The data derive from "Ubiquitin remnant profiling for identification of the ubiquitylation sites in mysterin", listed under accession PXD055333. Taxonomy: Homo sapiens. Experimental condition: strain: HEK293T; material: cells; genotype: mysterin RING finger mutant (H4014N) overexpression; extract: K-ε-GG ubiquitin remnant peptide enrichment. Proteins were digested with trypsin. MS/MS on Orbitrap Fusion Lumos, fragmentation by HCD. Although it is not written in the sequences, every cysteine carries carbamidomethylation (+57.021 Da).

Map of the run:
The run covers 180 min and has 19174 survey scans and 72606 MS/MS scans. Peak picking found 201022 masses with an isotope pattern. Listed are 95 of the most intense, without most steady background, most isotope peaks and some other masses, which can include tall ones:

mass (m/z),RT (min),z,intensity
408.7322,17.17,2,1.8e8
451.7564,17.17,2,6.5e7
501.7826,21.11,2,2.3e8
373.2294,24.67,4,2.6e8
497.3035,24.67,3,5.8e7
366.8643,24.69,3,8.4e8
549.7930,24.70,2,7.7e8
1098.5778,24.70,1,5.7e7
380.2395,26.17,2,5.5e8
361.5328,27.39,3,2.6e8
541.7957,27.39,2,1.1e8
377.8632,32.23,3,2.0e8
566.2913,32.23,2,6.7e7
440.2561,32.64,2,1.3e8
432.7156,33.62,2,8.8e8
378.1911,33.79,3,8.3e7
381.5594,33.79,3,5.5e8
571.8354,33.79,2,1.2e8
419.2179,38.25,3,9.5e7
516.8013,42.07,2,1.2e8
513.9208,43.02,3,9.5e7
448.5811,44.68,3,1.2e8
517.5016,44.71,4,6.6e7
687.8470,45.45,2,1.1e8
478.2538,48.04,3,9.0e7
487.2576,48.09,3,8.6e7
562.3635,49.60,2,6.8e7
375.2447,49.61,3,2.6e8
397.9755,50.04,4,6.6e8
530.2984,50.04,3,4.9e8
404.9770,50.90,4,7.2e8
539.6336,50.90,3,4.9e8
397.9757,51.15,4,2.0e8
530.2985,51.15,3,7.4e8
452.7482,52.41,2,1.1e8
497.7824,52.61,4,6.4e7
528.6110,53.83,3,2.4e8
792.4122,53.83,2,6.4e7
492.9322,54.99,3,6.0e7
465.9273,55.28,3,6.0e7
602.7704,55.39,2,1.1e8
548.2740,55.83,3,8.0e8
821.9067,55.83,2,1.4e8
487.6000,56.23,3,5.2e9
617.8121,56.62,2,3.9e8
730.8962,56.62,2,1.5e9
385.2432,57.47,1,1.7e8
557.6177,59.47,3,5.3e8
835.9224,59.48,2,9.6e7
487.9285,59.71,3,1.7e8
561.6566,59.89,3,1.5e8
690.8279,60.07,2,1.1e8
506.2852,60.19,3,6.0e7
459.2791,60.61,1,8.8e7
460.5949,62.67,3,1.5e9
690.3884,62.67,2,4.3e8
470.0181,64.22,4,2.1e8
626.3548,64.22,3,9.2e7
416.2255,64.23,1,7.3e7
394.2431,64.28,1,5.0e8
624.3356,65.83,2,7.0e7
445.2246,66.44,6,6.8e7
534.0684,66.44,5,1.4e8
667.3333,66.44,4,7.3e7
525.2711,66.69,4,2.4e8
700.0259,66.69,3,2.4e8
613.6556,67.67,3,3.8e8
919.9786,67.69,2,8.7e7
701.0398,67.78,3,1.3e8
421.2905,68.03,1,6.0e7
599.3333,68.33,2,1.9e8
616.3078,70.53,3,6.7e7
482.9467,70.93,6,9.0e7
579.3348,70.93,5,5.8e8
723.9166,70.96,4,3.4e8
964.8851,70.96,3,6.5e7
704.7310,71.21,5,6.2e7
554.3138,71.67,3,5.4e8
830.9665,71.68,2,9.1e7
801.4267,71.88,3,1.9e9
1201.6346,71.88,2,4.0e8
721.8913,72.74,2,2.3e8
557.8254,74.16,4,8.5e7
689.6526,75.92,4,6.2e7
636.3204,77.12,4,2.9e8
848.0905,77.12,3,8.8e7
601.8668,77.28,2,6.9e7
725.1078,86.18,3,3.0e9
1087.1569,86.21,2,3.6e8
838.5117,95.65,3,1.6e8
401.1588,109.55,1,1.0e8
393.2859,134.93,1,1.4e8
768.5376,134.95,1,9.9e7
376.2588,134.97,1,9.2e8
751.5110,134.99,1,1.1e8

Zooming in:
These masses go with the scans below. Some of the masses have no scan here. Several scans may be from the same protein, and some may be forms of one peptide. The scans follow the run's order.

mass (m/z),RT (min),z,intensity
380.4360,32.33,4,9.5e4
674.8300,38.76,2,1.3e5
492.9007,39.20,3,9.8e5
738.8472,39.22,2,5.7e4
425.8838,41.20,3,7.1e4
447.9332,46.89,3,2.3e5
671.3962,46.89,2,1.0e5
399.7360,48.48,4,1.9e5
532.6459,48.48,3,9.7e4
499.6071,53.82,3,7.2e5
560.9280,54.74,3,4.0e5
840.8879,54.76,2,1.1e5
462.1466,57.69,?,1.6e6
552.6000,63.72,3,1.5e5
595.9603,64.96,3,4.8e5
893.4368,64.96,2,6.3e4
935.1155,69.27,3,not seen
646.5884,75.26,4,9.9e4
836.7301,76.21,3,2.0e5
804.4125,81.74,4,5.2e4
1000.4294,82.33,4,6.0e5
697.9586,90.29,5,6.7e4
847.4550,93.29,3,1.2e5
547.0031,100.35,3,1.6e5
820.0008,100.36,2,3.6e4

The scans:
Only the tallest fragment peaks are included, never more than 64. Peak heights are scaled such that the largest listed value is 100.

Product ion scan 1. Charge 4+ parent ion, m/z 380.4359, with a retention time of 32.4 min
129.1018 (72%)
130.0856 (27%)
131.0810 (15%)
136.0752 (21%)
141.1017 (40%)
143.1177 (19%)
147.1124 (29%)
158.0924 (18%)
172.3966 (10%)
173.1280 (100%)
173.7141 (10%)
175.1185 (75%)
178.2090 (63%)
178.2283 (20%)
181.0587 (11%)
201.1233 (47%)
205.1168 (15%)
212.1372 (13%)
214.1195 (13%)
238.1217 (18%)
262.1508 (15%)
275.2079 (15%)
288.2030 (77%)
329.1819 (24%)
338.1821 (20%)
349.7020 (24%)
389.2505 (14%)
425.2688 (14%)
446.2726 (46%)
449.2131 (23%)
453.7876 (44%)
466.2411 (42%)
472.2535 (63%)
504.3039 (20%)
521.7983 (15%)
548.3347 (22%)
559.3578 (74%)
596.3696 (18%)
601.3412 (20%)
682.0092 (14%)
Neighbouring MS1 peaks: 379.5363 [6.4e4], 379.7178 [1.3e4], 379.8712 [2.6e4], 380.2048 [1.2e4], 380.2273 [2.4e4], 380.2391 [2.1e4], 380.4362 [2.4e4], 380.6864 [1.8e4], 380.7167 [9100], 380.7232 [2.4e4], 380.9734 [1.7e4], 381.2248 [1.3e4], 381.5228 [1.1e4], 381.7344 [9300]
Best candidate: unassigned

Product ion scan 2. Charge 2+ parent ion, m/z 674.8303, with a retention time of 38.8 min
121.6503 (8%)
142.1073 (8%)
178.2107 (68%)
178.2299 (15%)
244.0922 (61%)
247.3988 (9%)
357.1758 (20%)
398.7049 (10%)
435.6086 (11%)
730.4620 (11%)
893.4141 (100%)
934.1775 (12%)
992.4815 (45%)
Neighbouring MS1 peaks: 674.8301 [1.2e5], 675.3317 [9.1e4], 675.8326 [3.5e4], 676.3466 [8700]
Best candidate: DGALVGTACK[+114.0429]DK (80%); DGALVGTACKDK[+114.0429] (10%)
Localization is not certain.
Protein: Coronin-7 (CORO7, P57737)
Interpreted peaks for the first candidate:
121.6503 (8%) = unknown
142.1073 (8%) = unknown
178.2107 (68%) = unknown
178.2299 (15%) = unknown
244.0922 (61%) = b3
247.3988 (9%) = unknown
357.1758 (20%) = b4
398.7049 (10%) = unknown
435.6086 (11%) = unknown
730.4620 (11%) = unknown
893.4141 (100%) = y7
934.1775 (12%) = unknown
992.4815 (45%) = y8

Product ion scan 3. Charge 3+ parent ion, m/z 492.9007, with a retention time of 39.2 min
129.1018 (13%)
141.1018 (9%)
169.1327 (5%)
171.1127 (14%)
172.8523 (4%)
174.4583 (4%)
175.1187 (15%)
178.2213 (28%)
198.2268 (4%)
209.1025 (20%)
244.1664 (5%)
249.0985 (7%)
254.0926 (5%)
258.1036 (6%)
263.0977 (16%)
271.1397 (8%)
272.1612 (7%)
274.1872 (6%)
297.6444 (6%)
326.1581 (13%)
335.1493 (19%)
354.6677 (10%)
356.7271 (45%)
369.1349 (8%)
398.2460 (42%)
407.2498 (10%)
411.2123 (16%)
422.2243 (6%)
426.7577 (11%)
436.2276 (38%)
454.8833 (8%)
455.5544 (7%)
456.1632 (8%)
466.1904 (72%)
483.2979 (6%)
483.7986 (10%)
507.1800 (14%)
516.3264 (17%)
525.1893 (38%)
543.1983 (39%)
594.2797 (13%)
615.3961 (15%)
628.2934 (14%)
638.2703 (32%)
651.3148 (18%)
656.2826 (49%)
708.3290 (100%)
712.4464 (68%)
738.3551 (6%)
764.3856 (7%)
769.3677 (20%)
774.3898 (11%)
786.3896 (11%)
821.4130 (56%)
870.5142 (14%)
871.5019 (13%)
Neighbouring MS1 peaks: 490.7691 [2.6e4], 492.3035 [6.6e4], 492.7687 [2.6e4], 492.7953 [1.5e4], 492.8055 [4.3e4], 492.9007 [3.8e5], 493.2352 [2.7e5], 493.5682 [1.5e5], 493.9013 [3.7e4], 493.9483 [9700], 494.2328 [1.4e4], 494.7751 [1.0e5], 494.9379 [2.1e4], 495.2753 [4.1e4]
Best candidate: HACSSIIK[+114.0429]MCR (99%)
Protein: Exportin-5 (XPO5, Q9HAV4)
Interpreted peaks:
129.1018 (13%) = unknown
141.1018 (9%) = unknown
169.1327 (5%) = unknown
171.1127 (14%) = unknown
172.8523 (4%) = unknown
174.4583 (4%) = unknown
175.1187 (15%) = y1
178.2213 (28%) = unknown
198.2268 (4%) = unknown
209.1025 (20%) = b2
244.1664 (5%) = unknown
249.0985 (7%) = unknown
254.0926 (5%) = unknown
258.1036 (6%) = unknown
263.0977 (16%) = b5-H2O++
271.1397 (8%) = unknown
272.1612 (7%) = unknown
274.1872 (6%) = unknown
297.6444 (6%) = unknown
326.1581 (13%) = unknown
335.1493 (19%) = y2
354.6677 (10%) = y4++
356.7271 (45%) = unknown
369.1349 (8%) = b3
398.2460 (42%) = unknown
407.2498 (10%) = unknown
411.2123 (16%) = y5++
422.2243 (6%) = unknown
426.7577 (11%) = unknown
436.2276 (38%) = unknown
454.8833 (8%) = unknown
455.5544 (7%) = unknown
456.1632 (8%) = b4
466.1904 (72%) = y3
483.2979 (6%) = unknown
483.7986 (10%) = unknown
507.1800 (14%) = unknown
516.3264 (17%) = unknown
525.1893 (38%) = b5-H2O
543.1983 (39%) = b5
594.2797 (13%) = unknown
615.3961 (15%) = unknown
628.2934 (14%) = unknown
638.2703 (32%) = b6-H2O
651.3148 (18%) = unknown
656.2826 (49%) = b6
708.3290 (100%) = y4
712.4464 (68%) = unknown
738.3551 (6%) = unknown
764.3856 (7%) = unknown
769.3677 (20%) = b7
774.3898 (11%) = unknown
786.3896 (11%) = unknown
821.4130 (56%) = y5
870.5142 (14%) = unknown
871.5019 (13%) = unknown

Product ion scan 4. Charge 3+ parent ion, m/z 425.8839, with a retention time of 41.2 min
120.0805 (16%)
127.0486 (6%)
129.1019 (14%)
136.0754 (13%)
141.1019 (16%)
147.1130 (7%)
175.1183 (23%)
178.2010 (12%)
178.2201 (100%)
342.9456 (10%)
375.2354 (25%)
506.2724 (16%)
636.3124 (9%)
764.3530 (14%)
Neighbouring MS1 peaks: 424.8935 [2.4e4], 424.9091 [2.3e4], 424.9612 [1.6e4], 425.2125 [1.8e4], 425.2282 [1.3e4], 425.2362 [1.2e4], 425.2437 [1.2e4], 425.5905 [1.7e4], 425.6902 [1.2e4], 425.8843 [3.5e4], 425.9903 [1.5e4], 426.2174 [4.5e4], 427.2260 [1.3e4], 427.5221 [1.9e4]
Best candidate: APTK[+114.0429]EEMSLR (90%)
Protein: Abnormal spindle-like microcephaly-associated protein (ASPM, Q8IZT6)
Interpreted peaks:
120.0805 (16%) = unknown
127.0486 (6%) = unknown
129.1019 (14%) = unknown
136.0754 (13%) = unknown
141.1019 (16%) = a2
147.1130 (7%) = unknown
175.1183 (23%) = y1
178.2010 (12%) = unknown
178.2201 (100%) = unknown
342.9456 (10%) = unknown
375.2354 (25%) = y3
506.2724 (16%) = y4
636.3124 (9%) = unknown
764.3530 (14%) = y6

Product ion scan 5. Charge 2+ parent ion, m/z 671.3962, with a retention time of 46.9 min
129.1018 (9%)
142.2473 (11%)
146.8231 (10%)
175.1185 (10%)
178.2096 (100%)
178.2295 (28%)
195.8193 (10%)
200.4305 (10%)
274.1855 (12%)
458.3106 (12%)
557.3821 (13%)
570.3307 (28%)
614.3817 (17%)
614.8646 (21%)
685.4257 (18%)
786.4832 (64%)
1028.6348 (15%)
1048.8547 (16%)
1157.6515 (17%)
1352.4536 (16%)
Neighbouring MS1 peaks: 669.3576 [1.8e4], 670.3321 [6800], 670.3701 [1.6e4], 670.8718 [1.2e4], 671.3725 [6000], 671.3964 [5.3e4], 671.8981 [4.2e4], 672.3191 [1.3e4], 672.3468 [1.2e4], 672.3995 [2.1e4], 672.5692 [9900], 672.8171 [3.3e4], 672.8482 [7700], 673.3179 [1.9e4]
Best candidate: LAEK[+114.0429]TQVAIVR (99%)
Protein: Exportin-5 (XPO5, Q9HAV4)
Interpreted peaks:
129.1018 (9%) = unknown
142.2473 (11%) = unknown
146.8231 (10%) = unknown
175.1185 (10%) = y1
178.2096 (100%) = unknown
178.2295 (28%) = unknown
195.8193 (10%) = unknown
200.4305 (10%) = unknown
274.1855 (12%) = y2
458.3106 (12%) = y4
557.3821 (13%) = y5
570.3307 (28%) = y9-H2O++
614.3817 (17%) = unknown
614.8646 (21%) = y10++
685.4257 (18%) = y6
786.4832 (64%) = y7
1028.6348 (15%) = y8
1048.8547 (16%) = unknown
1157.6515 (17%) = y9
1352.4536 (16%) = unknown

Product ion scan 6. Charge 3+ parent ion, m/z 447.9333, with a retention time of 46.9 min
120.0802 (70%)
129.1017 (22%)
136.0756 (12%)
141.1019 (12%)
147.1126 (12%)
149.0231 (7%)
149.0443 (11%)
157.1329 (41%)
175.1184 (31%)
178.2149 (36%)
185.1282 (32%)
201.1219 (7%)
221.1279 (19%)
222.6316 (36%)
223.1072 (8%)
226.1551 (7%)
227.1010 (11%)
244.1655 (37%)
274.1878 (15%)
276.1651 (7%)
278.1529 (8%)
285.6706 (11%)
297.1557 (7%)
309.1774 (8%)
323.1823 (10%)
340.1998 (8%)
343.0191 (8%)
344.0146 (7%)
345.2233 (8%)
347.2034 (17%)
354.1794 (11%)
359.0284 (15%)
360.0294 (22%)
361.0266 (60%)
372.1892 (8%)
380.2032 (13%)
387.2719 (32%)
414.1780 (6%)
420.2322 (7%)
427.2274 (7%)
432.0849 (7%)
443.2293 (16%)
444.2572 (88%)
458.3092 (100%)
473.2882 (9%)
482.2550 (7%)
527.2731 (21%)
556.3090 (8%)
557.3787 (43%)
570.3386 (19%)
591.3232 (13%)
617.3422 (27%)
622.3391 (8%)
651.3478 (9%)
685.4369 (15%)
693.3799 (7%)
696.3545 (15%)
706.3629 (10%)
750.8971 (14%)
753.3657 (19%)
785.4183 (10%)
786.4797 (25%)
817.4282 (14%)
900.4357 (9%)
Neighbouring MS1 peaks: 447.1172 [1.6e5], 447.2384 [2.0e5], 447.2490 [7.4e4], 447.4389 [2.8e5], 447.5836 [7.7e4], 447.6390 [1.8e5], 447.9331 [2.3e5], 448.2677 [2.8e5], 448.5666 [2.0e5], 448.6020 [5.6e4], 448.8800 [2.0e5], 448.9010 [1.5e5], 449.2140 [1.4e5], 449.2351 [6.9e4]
Same neutral mass as scan 5, at another charge and at about the same time. The peaks in common include scan 5's y1, y2, y4, y5, y6 and y7.
Best candidate: LAEK[+114.0429]TQVAIVR (99%)
Protein: Exportin-5 (XPO5, Q9HAV4)
Interpreted peaks:
120.0802 (70%) = unknown
129.1017 (22%) = unknown
136.0756 (12%) = unknown
141.1019 (12%) = unknown
147.1126 (12%) = unknown
149.0231 (7%) = unknown
149.0443 (11%) = unknown
157.1329 (41%) = a2
175.1184 (31%) = y1
178.2149 (36%) = unknown
185.1282 (32%) = b2
201.1219 (7%) = unknown
221.1279 (19%) = unknown
222.6316 (36%) = unknown
223.1072 (8%) = unknown
226.1551 (7%) = unknown
227.1010 (11%) = unknown
244.1655 (37%) = unknown
274.1878 (15%) = y2
276.1651 (7%) = unknown
278.1529 (8%) = unknown
285.6706 (11%) = unknown
297.1557 (7%) = unknown
309.1774 (8%) = unknown
323.1823 (10%) = unknown
340.1998 (8%) = unknown
343.0191 (8%) = unknown
344.0146 (7%) = unknown
345.2233 (8%) = unknown
347.2034 (17%) = unknown
354.1794 (11%) = unknown
359.0284 (15%) = unknown
360.0294 (22%) = unknown
361.0266 (60%) = unknown
372.1892 (8%) = unknown
380.2032 (13%) = unknown
387.2719 (32%) = y3
414.1780 (6%) = unknown
420.2322 (7%) = unknown
427.2274 (7%) = unknown
432.0849 (7%) = unknown
443.2293 (16%) = unknown
444.2572 (88%) = unknown
458.3092 (100%) = y4
473.2882 (9%) = unknown
482.2550 (7%) = unknown
527.2731 (21%) = unknown
556.3090 (8%) = b4
557.3787 (43%) = y5
570.3386 (19%) = unknown
591.3232 (13%) = unknown
617.3422 (27%) = unknown
622.3391 (8%) = unknown
651.3478 (9%) = unknown
685.4369 (15%) = y6
693.3799 (7%) = unknown
696.3545 (15%) = unknown
706.3629 (10%) = unknown
750.8971 (14%) = unknown
753.3657 (19%) = unknown
785.4183 (10%) = b6
786.4797 (25%) = y7
817.4282 (14%) = unknown
900.4357 (9%) = unknown

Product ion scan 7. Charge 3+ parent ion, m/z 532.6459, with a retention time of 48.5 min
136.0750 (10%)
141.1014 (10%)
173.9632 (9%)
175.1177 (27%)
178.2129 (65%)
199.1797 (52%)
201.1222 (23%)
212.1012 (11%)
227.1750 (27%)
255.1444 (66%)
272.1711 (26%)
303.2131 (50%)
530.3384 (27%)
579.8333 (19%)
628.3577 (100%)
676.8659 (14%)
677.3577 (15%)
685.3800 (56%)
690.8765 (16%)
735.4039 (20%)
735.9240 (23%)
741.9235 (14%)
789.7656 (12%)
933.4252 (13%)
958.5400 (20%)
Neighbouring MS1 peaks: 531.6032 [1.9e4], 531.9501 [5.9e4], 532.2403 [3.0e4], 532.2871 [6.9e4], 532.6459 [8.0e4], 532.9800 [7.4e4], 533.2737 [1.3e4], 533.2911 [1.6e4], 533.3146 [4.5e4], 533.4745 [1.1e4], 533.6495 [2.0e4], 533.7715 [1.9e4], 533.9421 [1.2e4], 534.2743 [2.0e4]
Best candidate: LLNPSLQK[+114.0429]VADKR (98%)
Protein: Exportin-5 (XPO5, Q9HAV4)
Interpreted peaks:
136.0750 (10%) = unknown
141.1014 (10%) = unknown
173.9632 (9%) = unknown
175.1177 (27%) = y1
178.2129 (65%) = unknown
199.1797 (52%) = a2
201.1222 (23%) = SL internal
212.1012 (11%) = NP internal
227.1750 (27%) = b2
255.1444 (66%) = unknown
272.1711 (26%) = unknown
303.2131 (50%) = y2
530.3384 (27%) = unknown
579.8333 (19%) = y9++
628.3577 (100%) = y10++
676.8659 (14%) = y11-NH3++
677.3577 (15%) = unknown
685.3800 (56%) = y11++
690.8765 (16%) = unknown
735.4039 (20%) = unknown
735.9240 (23%) = unknown
741.9235 (14%) = y12++
789.7656 (12%) = unknown
933.4252 (13%) = unknown
958.5400 (20%) = y7

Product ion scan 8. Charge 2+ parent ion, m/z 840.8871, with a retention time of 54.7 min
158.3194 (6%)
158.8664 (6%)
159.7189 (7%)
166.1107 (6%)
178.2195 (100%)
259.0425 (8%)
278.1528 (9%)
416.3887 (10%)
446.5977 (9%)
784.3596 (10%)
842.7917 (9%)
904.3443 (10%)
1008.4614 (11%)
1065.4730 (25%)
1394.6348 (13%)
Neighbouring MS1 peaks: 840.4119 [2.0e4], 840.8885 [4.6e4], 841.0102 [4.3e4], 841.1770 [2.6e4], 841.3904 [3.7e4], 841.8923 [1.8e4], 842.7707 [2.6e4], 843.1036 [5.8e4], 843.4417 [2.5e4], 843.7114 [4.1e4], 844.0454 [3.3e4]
Best candidate: TGQSK[+114.0429]GYGFAEYMK (90%)
Protein: Isoform 2 of Ribonucleoprotein PTB-binding 1 (RAVER1, Q8IY67-2) (or a close relative)
Interpreted peaks:
158.3194 (6%) = unknown
158.8664 (6%) = unknown
159.7189 (7%) = unknown
166.1107 (6%) = unknown
178.2195 (100%) = unknown
259.0425 (8%) = unknown
278.1528 (9%) = y2
416.3887 (10%) = unknown
446.5977 (9%) = unknown
784.3596 (10%) = unknown
842.7917 (9%) = unknown
904.3443 (10%) = unknown
1008.4614 (11%) = y8
1065.4730 (25%) = y9
1394.6348 (13%) = y11

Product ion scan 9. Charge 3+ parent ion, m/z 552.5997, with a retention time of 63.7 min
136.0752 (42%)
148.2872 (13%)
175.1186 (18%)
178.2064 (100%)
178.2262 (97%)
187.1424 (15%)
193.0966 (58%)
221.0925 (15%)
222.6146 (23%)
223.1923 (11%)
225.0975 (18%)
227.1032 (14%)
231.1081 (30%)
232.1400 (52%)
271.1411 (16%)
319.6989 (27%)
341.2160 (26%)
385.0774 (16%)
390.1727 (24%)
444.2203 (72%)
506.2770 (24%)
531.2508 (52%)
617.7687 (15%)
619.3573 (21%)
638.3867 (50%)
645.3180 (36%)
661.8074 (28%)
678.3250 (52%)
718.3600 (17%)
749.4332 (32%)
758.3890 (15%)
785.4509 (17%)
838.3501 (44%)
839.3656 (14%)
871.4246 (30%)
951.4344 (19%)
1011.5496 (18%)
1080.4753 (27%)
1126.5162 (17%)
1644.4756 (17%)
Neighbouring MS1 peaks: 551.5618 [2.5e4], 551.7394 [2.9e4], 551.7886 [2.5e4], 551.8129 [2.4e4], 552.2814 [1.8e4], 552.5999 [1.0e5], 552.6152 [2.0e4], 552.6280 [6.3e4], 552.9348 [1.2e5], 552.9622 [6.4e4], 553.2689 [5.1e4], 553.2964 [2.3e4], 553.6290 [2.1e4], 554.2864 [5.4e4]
Best candidate: GYIK[+114.0429]ELCFSPDGR (99%)
Protein: DDB1- and CUL4-associated factor 10 (DCAF10, Q5QP82)
Interpreted peaks:
136.0752 (42%) = imm. Y
148.2872 (13%) = unknown
175.1186 (18%) = y1
178.2064 (100%) = unknown
178.2262 (97%) = unknown
187.1424 (15%) = unknown
193.0966 (58%) = a2
221.0925 (15%) = b2
222.6146 (23%) = y4++
223.1923 (11%) = unknown
225.0975 (18%) = unknown
227.1032 (14%) = unknown
231.1081 (30%) = unknown
232.1400 (52%) = y2
271.1411 (16%) = unknown
319.6989 (27%) = unknown
341.2160 (26%) = unknown
385.0774 (16%) = unknown
390.1727 (24%) = unknown
444.2203 (72%) = y4
506.2770 (24%) = unknown
531.2508 (52%) = y5
617.7687 (15%) = unknown
619.3573 (21%) = unknown
638.3867 (50%) = unknown
645.3180 (36%) = unknown
661.8074 (28%) = y10++
678.3250 (52%) = y6
718.3600 (17%) = y11++
749.4332 (32%) = unknown
758.3890 (15%) = unknown
785.4509 (17%) = unknown
838.3501 (44%) = y7
839.3656 (14%) = unknown
871.4246 (30%) = unknown
951.4344 (19%) = y8
1011.5496 (18%) = unknown
1080.4753 (27%) = y9
1126.5162 (17%) = unknown
1644.4756 (17%) = unknown

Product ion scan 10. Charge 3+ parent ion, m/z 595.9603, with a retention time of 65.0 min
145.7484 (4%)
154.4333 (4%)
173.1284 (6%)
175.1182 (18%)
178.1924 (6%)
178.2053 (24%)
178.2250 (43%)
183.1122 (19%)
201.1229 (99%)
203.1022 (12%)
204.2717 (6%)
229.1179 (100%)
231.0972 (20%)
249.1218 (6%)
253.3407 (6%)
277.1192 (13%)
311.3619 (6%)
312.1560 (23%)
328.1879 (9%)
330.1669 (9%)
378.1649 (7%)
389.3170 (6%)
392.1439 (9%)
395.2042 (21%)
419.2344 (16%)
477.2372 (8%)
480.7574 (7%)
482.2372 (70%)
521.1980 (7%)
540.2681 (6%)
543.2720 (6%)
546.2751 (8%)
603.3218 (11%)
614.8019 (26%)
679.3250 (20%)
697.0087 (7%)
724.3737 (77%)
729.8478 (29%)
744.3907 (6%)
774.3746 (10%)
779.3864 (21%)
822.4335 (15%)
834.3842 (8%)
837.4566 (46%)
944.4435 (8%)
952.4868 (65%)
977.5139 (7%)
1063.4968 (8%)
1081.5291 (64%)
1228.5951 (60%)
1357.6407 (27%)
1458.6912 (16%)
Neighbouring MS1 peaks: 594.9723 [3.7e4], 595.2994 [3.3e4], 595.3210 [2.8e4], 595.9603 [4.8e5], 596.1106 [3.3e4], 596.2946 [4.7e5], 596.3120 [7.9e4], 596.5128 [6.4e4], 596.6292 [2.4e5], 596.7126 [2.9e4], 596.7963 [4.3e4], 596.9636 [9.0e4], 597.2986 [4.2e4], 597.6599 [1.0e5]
Best candidate: VEVTEFEDIK[+114.0429]SGYR (99%)
Protein: Protein SET (SET, Q01105) (or a close relative)
Interpreted peaks:
145.7484 (4%) = unknown
154.4333 (4%) = unknown
173.1284 (6%) = unknown
175.1182 (18%) = y1
178.1924 (6%) = unknown
178.2053 (24%) = unknown
178.2250 (43%) = unknown
183.1122 (19%) = unknown
201.1229 (99%) = a2
203.1022 (12%) = TE-CO internal
204.2717 (6%) = unknown
229.1179 (100%) = b2
231.0972 (20%) = TE internal
249.1218 (6%) = EF-CO internal
253.3407 (6%) = unknown
277.1192 (13%) = EF internal
311.3619 (6%) = unknown
312.1560 (23%) = EVT-H2O internal
328.1879 (9%) = b3
330.1669 (9%) = EVT internal
378.1649 (7%) = TEF internal
389.3170 (6%) = unknown
392.1439 (9%) = FED internal
395.2042 (21%) = y3
419.2344 (16%) = y6++
477.2372 (8%) = VTEF internal
480.7574 (7%) = unknown
482.2372 (70%) = y4
521.1980 (7%) = unknown
540.2681 (6%) = b5-H2O
543.2720 (6%) = unknown
546.2751 (8%) = unknown
603.3218 (11%) = unknown
614.8019 (26%) = y9++
679.3250 (20%) = y10++
697.0087 (7%) = unknown
724.3737 (77%) = y5
729.8478 (29%) = y11++
744.3907 (6%) = unknown
774.3746 (10%) = unknown
779.3864 (21%) = y12++
822.4335 (15%) = unknown
834.3842 (8%) = b7
837.4566 (46%) = y6
944.4435 (8%) = unknown
952.4868 (65%) = y7
977.5139 (7%) = unknown
1063.4968 (8%) = unknown
1081.5291 (64%) = y8
1228.5951 (60%) = y9
1357.6407 (27%) = y10
1458.6912 (16%) = y11

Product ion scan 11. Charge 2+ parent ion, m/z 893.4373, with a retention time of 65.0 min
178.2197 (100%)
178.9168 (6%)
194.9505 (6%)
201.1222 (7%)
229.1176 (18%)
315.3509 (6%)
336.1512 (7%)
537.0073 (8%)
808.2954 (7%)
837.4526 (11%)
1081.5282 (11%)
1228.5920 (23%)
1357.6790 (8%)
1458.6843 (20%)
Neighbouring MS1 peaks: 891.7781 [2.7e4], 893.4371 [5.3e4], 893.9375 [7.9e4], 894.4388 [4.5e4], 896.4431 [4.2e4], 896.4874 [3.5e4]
The same neutral mass as scan 10, in a different charge state and at about the same time. The peaks in common include scan 10's b2, y6, y8, y9 and y11.
Best candidate: VEVTEFEDIK[+114.0429]SGYR (90%)
Protein: Protein SET (SET, Q01105) (or a close relative)
Interpreted peaks:
178.2197 (100%) = unknown
178.9168 (6%) = unknown
194.9505 (6%) = unknown
201.1222 (7%) = a2
229.1176 (18%) = b2
315.3509 (6%) = unknown
336.1512 (7%) = unknown
537.0073 (8%) = unknown
808.2954 (7%) = unknown
837.4526 (11%) = y6
1081.5282 (11%) = y8
1228.5920 (23%) = y9
1357.6790 (8%) = unknown
1458.6843 (20%) = y11

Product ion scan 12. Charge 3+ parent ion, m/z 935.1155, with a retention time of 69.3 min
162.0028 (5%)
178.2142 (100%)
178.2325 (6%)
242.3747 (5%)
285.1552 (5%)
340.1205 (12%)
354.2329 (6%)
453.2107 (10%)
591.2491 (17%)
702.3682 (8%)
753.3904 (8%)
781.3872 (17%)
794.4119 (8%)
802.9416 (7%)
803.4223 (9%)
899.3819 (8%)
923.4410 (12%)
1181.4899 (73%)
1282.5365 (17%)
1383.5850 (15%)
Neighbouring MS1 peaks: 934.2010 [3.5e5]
Best candidate: DSHITNLK[+114.0429]GLNLTTPGESDGFCANK (90%)
Protein: Coronin-7 (CORO7, P57737)
Interpreted peaks:
162.0028 (5%) = unknown
178.2142 (100%) = unknown
178.2325 (6%) = unknown
242.3747 (5%) = unknown
285.1552 (5%) = GLN internal
340.1205 (12%) = unknown
354.2329 (6%) = unknown
453.2107 (10%) = b4
591.2491 (17%) = y11++
702.3682 (8%) = b12-NH3++
753.3904 (8%) = a7
781.3872 (17%) = b7
794.4119 (8%) = unknown
802.9416 (7%) = unknown
803.4223 (9%) = b14-NH3++
899.3819 (8%) = unknown
923.4410 (12%) = unknown
1181.4899 (73%) = y11
1282.5365 (17%) = y12
1383.5850 (15%) = y13

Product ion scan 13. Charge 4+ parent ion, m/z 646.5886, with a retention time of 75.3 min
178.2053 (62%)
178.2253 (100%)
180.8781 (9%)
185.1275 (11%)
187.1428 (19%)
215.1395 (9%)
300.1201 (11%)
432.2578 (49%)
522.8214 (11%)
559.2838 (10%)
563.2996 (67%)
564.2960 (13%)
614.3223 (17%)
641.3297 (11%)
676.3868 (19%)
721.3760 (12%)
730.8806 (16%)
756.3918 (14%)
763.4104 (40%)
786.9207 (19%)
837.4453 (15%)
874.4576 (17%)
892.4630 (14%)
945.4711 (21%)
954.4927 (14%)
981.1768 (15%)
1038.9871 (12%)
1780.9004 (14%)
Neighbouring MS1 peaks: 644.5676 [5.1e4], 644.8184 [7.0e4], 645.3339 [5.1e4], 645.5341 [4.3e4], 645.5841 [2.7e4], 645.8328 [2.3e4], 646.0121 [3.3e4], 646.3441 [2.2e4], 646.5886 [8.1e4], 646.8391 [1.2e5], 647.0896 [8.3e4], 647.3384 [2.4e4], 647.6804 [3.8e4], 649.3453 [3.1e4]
Best candidate: K[+114.0429]TTKESLAQTSSTITESLMGISR (35%); KTTK[+114.0429]ESLAQTSSTITESLMGISR (25%)
Localization is not certain.
Protein: Vesicle transport protein SEC20 (BNIP1, Q12981), if the peptide is right
Interpreted peaks for the first candidate:
178.2053 (62%) = unknown
178.2253 (100%) = unknown
180.8781 (9%) = unknown
185.1275 (11%) = LA internal
187.1428 (19%) = unknown
215.1395 (9%) = TI internal
300.1201 (11%) = unknown
432.2578 (49%) = y4
522.8214 (11%) = unknown
559.2838 (10%) = unknown
563.2996 (67%) = y5
564.2960 (13%) = unknown
614.3223 (17%) = unknown
641.3297 (11%) = unknown
676.3868 (19%) = y6
721.3760 (12%) = unknown
730.8806 (16%) = b13-NH3++
756.3918 (14%) = unknown
763.4104 (40%) = y7
786.9207 (19%) = b14-H2O++
837.4453 (15%) = b15-H2O++
874.4576 (17%) = y8-H2O
892.4630 (14%) = y8
945.4711 (21%) = b17-H2O++
954.4927 (14%) = b17++
981.1768 (15%) = unknown
1038.9871 (12%) = unknown
1780.9004 (14%) = unknown

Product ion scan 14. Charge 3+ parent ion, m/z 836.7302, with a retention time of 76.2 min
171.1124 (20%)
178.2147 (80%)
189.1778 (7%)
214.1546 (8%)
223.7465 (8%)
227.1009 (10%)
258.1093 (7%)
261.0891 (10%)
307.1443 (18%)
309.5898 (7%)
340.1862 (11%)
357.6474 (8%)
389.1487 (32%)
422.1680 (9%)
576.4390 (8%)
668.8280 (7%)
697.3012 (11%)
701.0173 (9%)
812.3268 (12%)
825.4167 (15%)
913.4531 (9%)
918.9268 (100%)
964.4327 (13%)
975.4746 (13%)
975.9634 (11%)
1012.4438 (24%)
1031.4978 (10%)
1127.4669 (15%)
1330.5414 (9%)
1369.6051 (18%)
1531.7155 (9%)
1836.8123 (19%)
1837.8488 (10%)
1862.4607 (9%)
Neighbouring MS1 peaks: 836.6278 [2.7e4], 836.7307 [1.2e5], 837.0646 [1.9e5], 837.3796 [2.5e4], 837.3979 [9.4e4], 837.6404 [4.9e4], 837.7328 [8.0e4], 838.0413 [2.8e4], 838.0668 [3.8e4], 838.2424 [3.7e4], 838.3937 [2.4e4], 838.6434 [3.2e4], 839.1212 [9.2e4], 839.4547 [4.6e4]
Best candidate: AVMEQIPEIQK[+114.0429]DSLDQFDCK (99%)
Protein: Exportin-5 (XPO5, Q9HAV4)
Interpreted peaks:
171.1124 (20%) = b2
178.2147 (80%) = unknown
189.1778 (7%) = unknown
214.1546 (8%) = unknown
223.7465 (8%) = unknown
227.1009 (10%) = PE internal
258.1093 (7%) = EQ internal
261.0891 (10%) = ME internal
307.1443 (18%) = y2
309.5898 (7%) = unknown
340.1862 (11%) = IPE internal
357.6474 (8%) = unknown
389.1487 (32%) = MEQ internal
422.1680 (9%) = y3
576.4390 (8%) = unknown
668.8280 (7%) = unknown
697.3012 (11%) = y5
701.0173 (9%) = unknown
812.3268 (12%) = y6
825.4167 (15%) = PEIQK[+114.0429]D internal
913.4531 (9%) = unknown
918.9268 (100%) = y14++
964.4327 (13%) = unknown
975.4746 (13%) = y15++
975.9634 (11%) = unknown
1012.4438 (24%) = y8
1031.4978 (10%) = unknown
1127.4669 (15%) = y9
1330.5414 (9%) = unknown
1369.6051 (18%) = y10
1531.7155 (9%) = unknown
1836.8123 (19%) = unknown
1837.8488 (10%) = unknown
1862.4607 (9%) = unknown

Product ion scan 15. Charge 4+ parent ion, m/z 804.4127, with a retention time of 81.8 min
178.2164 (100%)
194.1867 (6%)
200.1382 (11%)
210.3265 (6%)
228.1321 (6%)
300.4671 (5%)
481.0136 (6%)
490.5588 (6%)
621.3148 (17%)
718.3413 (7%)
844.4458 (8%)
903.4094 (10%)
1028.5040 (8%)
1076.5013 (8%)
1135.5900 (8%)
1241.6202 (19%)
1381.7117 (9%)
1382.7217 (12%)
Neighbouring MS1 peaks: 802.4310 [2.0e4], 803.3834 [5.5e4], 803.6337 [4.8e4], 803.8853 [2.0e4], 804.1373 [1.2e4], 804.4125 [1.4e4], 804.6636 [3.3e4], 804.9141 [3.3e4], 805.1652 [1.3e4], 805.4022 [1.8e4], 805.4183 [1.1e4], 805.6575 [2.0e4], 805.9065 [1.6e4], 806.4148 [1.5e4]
Best candidate: SSCSLIAFNSDRPGVLGIVPLQGQGEDK[+114.0429]R (60%)
Protein: Coronin-7 (CORO7, P57737), if the peptide is right
Interpreted peaks:
178.2164 (100%) = unknown
194.1867 (6%) = unknown
200.1382 (11%) = unknown
210.3265 (6%) = unknown
228.1321 (6%) = unknown
300.4671 (5%) = unknown
481.0136 (6%) = unknown
490.5588 (6%) = unknown
621.3148 (17%) = y10++
718.3413 (7%) = y5
844.4458 (8%) = unknown
903.4094 (10%) = unknown
1028.5040 (8%) = unknown
1076.5013 (8%) = unknown
1135.5900 (8%) = unknown
1241.6202 (19%) = y10
1381.7117 (9%) = unknown
1382.7217 (12%) = unknown

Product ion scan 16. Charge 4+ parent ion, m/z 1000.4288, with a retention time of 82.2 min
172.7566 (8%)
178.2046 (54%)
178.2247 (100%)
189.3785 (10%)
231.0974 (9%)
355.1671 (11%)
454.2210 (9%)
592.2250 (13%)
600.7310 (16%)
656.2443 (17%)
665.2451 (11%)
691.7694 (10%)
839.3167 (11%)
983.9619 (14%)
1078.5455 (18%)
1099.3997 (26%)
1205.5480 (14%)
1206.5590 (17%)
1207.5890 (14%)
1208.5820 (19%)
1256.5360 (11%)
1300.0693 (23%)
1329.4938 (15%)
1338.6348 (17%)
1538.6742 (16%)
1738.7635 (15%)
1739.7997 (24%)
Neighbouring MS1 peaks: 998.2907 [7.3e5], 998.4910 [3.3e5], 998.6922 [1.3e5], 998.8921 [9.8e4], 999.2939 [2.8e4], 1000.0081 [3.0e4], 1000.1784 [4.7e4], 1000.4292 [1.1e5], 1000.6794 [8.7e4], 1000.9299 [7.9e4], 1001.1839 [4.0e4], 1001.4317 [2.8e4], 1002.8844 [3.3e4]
Best candidate: none found

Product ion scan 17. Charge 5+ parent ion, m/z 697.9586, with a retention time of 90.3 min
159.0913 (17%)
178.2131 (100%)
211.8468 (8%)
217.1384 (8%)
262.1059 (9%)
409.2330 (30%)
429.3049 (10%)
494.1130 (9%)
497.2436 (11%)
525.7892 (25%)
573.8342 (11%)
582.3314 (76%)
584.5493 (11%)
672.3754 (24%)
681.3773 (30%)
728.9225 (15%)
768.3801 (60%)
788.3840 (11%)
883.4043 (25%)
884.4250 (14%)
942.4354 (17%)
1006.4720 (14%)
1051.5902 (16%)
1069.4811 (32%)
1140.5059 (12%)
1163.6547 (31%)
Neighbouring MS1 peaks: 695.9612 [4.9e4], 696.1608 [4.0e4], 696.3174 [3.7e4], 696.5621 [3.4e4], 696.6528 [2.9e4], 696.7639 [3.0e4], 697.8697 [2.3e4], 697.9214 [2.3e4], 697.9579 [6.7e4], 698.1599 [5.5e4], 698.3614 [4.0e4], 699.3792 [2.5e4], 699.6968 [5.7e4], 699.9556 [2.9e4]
Best candidate: K[+114.0429]PGRLPDTALPTLQN[+0.9840]GAAVTDLAWDPFDPHR selected as M+1 (85%)
Protein: Coronin-7 (CORO7, P57737)
Interpreted peaks:
159.0913 (17%) = imm. W
178.2131 (100%) = unknown
211.8468 (8%) = unknown
217.1384 (8%) = unknown
262.1059 (9%) = unknown
409.2330 (30%) = y3
429.3049 (10%) = unknown
494.1130 (9%) = unknown
497.2436 (11%) = unknown
525.7892 (25%) = b9++
573.8342 (11%) = unknown
582.3314 (76%) = b10++
584.5493 (11%) = unknown
672.3754 (24%) = b12-H2O++
681.3773 (30%) = b12++
728.9225 (15%) = b13-H2O++
768.3801 (60%) = y6
788.3840 (11%) = unknown
883.4043 (25%) = y7
884.4250 (14%) = y16++
942.4354 (17%) = unknown
1006.4720 (14%) = unknown
1051.5902 (16%) = unknown
1069.4811 (32%) = y8
1140.5059 (12%) = unknown
1163.6547 (31%) = b10

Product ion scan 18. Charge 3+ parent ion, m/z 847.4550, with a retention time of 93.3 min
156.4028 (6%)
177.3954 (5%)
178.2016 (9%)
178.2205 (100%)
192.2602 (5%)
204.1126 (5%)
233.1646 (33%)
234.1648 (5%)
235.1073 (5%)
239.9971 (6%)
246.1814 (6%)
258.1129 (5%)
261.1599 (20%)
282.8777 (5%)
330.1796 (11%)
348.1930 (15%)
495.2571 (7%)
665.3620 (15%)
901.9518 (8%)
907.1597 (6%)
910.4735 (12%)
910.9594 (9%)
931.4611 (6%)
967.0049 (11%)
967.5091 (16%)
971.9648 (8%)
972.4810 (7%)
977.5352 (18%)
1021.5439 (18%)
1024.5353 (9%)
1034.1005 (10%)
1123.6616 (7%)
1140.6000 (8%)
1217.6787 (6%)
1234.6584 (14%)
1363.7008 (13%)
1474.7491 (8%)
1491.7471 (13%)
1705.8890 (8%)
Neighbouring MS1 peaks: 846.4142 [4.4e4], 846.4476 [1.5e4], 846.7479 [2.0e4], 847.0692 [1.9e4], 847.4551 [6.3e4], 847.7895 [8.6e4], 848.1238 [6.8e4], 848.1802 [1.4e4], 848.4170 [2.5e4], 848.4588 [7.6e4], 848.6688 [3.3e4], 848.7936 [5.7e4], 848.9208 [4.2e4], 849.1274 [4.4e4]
Best candidate: IFSFLLNTLQENVNK[+114.0429]YQQVK (99%)
Protein: Exportin-5 (XPO5, Q9HAV4)
Interpreted peaks:
156.4028 (6%) = unknown
177.3954 (5%) = unknown
178.2016 (9%) = unknown
178.2205 (100%) = unknown
192.2602 (5%) = unknown
204.1126 (5%) = unknown
233.1646 (33%) = a2
234.1648 (5%) = unknown
235.1073 (5%) = FS internal
239.9971 (6%) = unknown
246.1814 (6%) = y2
258.1129 (5%) = unknown
261.1599 (20%) = b2
282.8777 (5%) = unknown
330.1796 (11%) = b3-H2O
348.1930 (15%) = b3
495.2571 (7%) = b4
665.3620 (15%) = y5
901.9518 (8%) = y14-NH3++
907.1597 (6%) = unknown
910.4735 (12%) = y14++
910.9594 (9%) = unknown
931.4611 (6%) = unknown
967.0049 (11%) = y15++
967.5091 (16%) = y15++ isotope
971.9648 (8%) = unknown
972.4810 (7%) = unknown
977.5352 (18%) = unknown
1021.5439 (18%) = y7
1024.5353 (9%) = unknown
1034.1005 (10%) = unknown
1123.6616 (7%) = unknown
1140.6000 (8%) = y18++
1217.6787 (6%) = unknown
1234.6584 (14%) = y9
1363.7008 (13%) = y10
1474.7491 (8%) = y11-NH3
1491.7471 (13%) = y11
1705.8890 (8%) = y13

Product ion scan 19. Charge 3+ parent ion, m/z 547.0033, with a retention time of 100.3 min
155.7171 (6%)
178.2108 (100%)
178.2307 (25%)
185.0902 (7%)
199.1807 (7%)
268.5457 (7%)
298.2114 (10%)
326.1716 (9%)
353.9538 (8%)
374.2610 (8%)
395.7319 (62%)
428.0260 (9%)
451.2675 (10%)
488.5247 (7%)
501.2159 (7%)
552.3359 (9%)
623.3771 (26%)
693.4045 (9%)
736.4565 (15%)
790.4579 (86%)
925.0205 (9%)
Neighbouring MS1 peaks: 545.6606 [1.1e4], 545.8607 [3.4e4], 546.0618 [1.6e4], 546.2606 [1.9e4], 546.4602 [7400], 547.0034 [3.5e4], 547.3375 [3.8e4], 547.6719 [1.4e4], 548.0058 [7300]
Best candidate: DPLLLAIIPK[+114.0429]YLR (99%)
Protein: Exportin-5 (XPO5, Q9HAV4)
Interpreted peaks:
155.7171 (6%) = unknown
178.2108 (100%) = unknown
178.2307 (25%) = unknown
185.0902 (7%) = a2
199.1807 (7%) = unknown
268.5457 (7%) = unknown
298.2114 (10%) = LLA internal
326.1716 (9%) = b3
353.9538 (8%) = unknown
374.2610 (8%) = unknown
395.7319 (62%) = y5++
428.0260 (9%) = unknown
451.2675 (10%) = y3
488.5247 (7%) = unknown
501.2159 (7%) = unknown
552.3359 (9%) = b5
623.3771 (26%) = b6
693.4045 (9%) = y4
736.4565 (15%) = b7
790.4579 (86%) = y5
925.0205 (9%) = unknown

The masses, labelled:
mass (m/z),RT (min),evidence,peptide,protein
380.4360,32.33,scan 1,unlabelled,-
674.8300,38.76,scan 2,DGALVGTACK[+114.0429]DK (site uncertain),CORO7
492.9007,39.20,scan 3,HACSSIIK[+114.0429]MCR,XPO5
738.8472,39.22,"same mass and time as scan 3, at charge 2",HACSSIIK[+114.0429]MCR,XPO5
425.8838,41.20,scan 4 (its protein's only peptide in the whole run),APTK[+114.0429]EEMSLR,ASPM (rests on one peptide)
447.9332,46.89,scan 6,LAEK[+114.0429]TQVAIVR,XPO5
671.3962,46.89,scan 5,LAEK[+114.0429]TQVAIVR,XPO5
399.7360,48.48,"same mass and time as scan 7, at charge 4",LLNPSLQK[+114.0429]VADKR,XPO5
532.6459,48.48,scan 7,LLNPSLQK[+114.0429]VADKR,XPO5
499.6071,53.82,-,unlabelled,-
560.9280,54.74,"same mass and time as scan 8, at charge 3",TGQSK[+114.0429]GYGFAEYMK,RAVER1 (or a close relative)
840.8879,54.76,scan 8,TGQSK[+114.0429]GYGFAEYMK,RAVER1 (or a close relative)
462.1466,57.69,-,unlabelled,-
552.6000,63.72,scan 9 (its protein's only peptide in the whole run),GYIK[+114.0429]ELCFSPDGR,DCAF10 (rests on one peptide)
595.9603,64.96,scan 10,VEVTEFEDIK[+114.0429]SGYR,SET (or a close relative)
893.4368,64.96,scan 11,VEVTEFEDIK[+114.0429]SGYR,SET (or a close relative)
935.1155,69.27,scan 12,DSHITNLK[+114.0429]GLNLTTPGESDGFCANK,CORO7
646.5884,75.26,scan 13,K[+114.0429]TTKESLAQTSSTITESLMGISR (only a guess),"BNIP1, if the peptide is right"
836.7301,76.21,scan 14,AVMEQIPEIQK[+114.0429]DSLDQFDCK,XPO5
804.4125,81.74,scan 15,SSCSLIAFNSDRPGVLGIVPLQGQGEDK[+114.0429]R (uncertain),"CORO7, if the peptide is right"
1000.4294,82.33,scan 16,unlabelled,-
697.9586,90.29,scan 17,K[+114.0429]PGRLPDTALPTLQN[+0.9840]GAAVTDLAWDPFDPHR selected as M+1,CORO7
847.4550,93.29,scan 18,IFSFLLNTLQENVNK[+114.0429]YQQVK,XPO5
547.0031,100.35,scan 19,DPLLLAIIPK[+114.0429]YLR,XPO5
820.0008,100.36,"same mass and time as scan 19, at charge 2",DPLLLAIIPK[+114.0429]YLR,XPO5

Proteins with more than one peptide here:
- Scans 2, 12 and 17: 3 peptides of Coronin-7 (CORO7, P57737). These scans cover residues 179-190, 484-508 and 529-559 of its 925 residues. Scan 15 may belong here too.
- Scans 3, 5, 6, 7, 14, 18 and 19: 6 peptides of Exportin-5 (XPO5, Q9HAV4). These scans cover residues 54-64, 189-208, 387-399, 603-613 and 1113-1145 of its 1204 residues.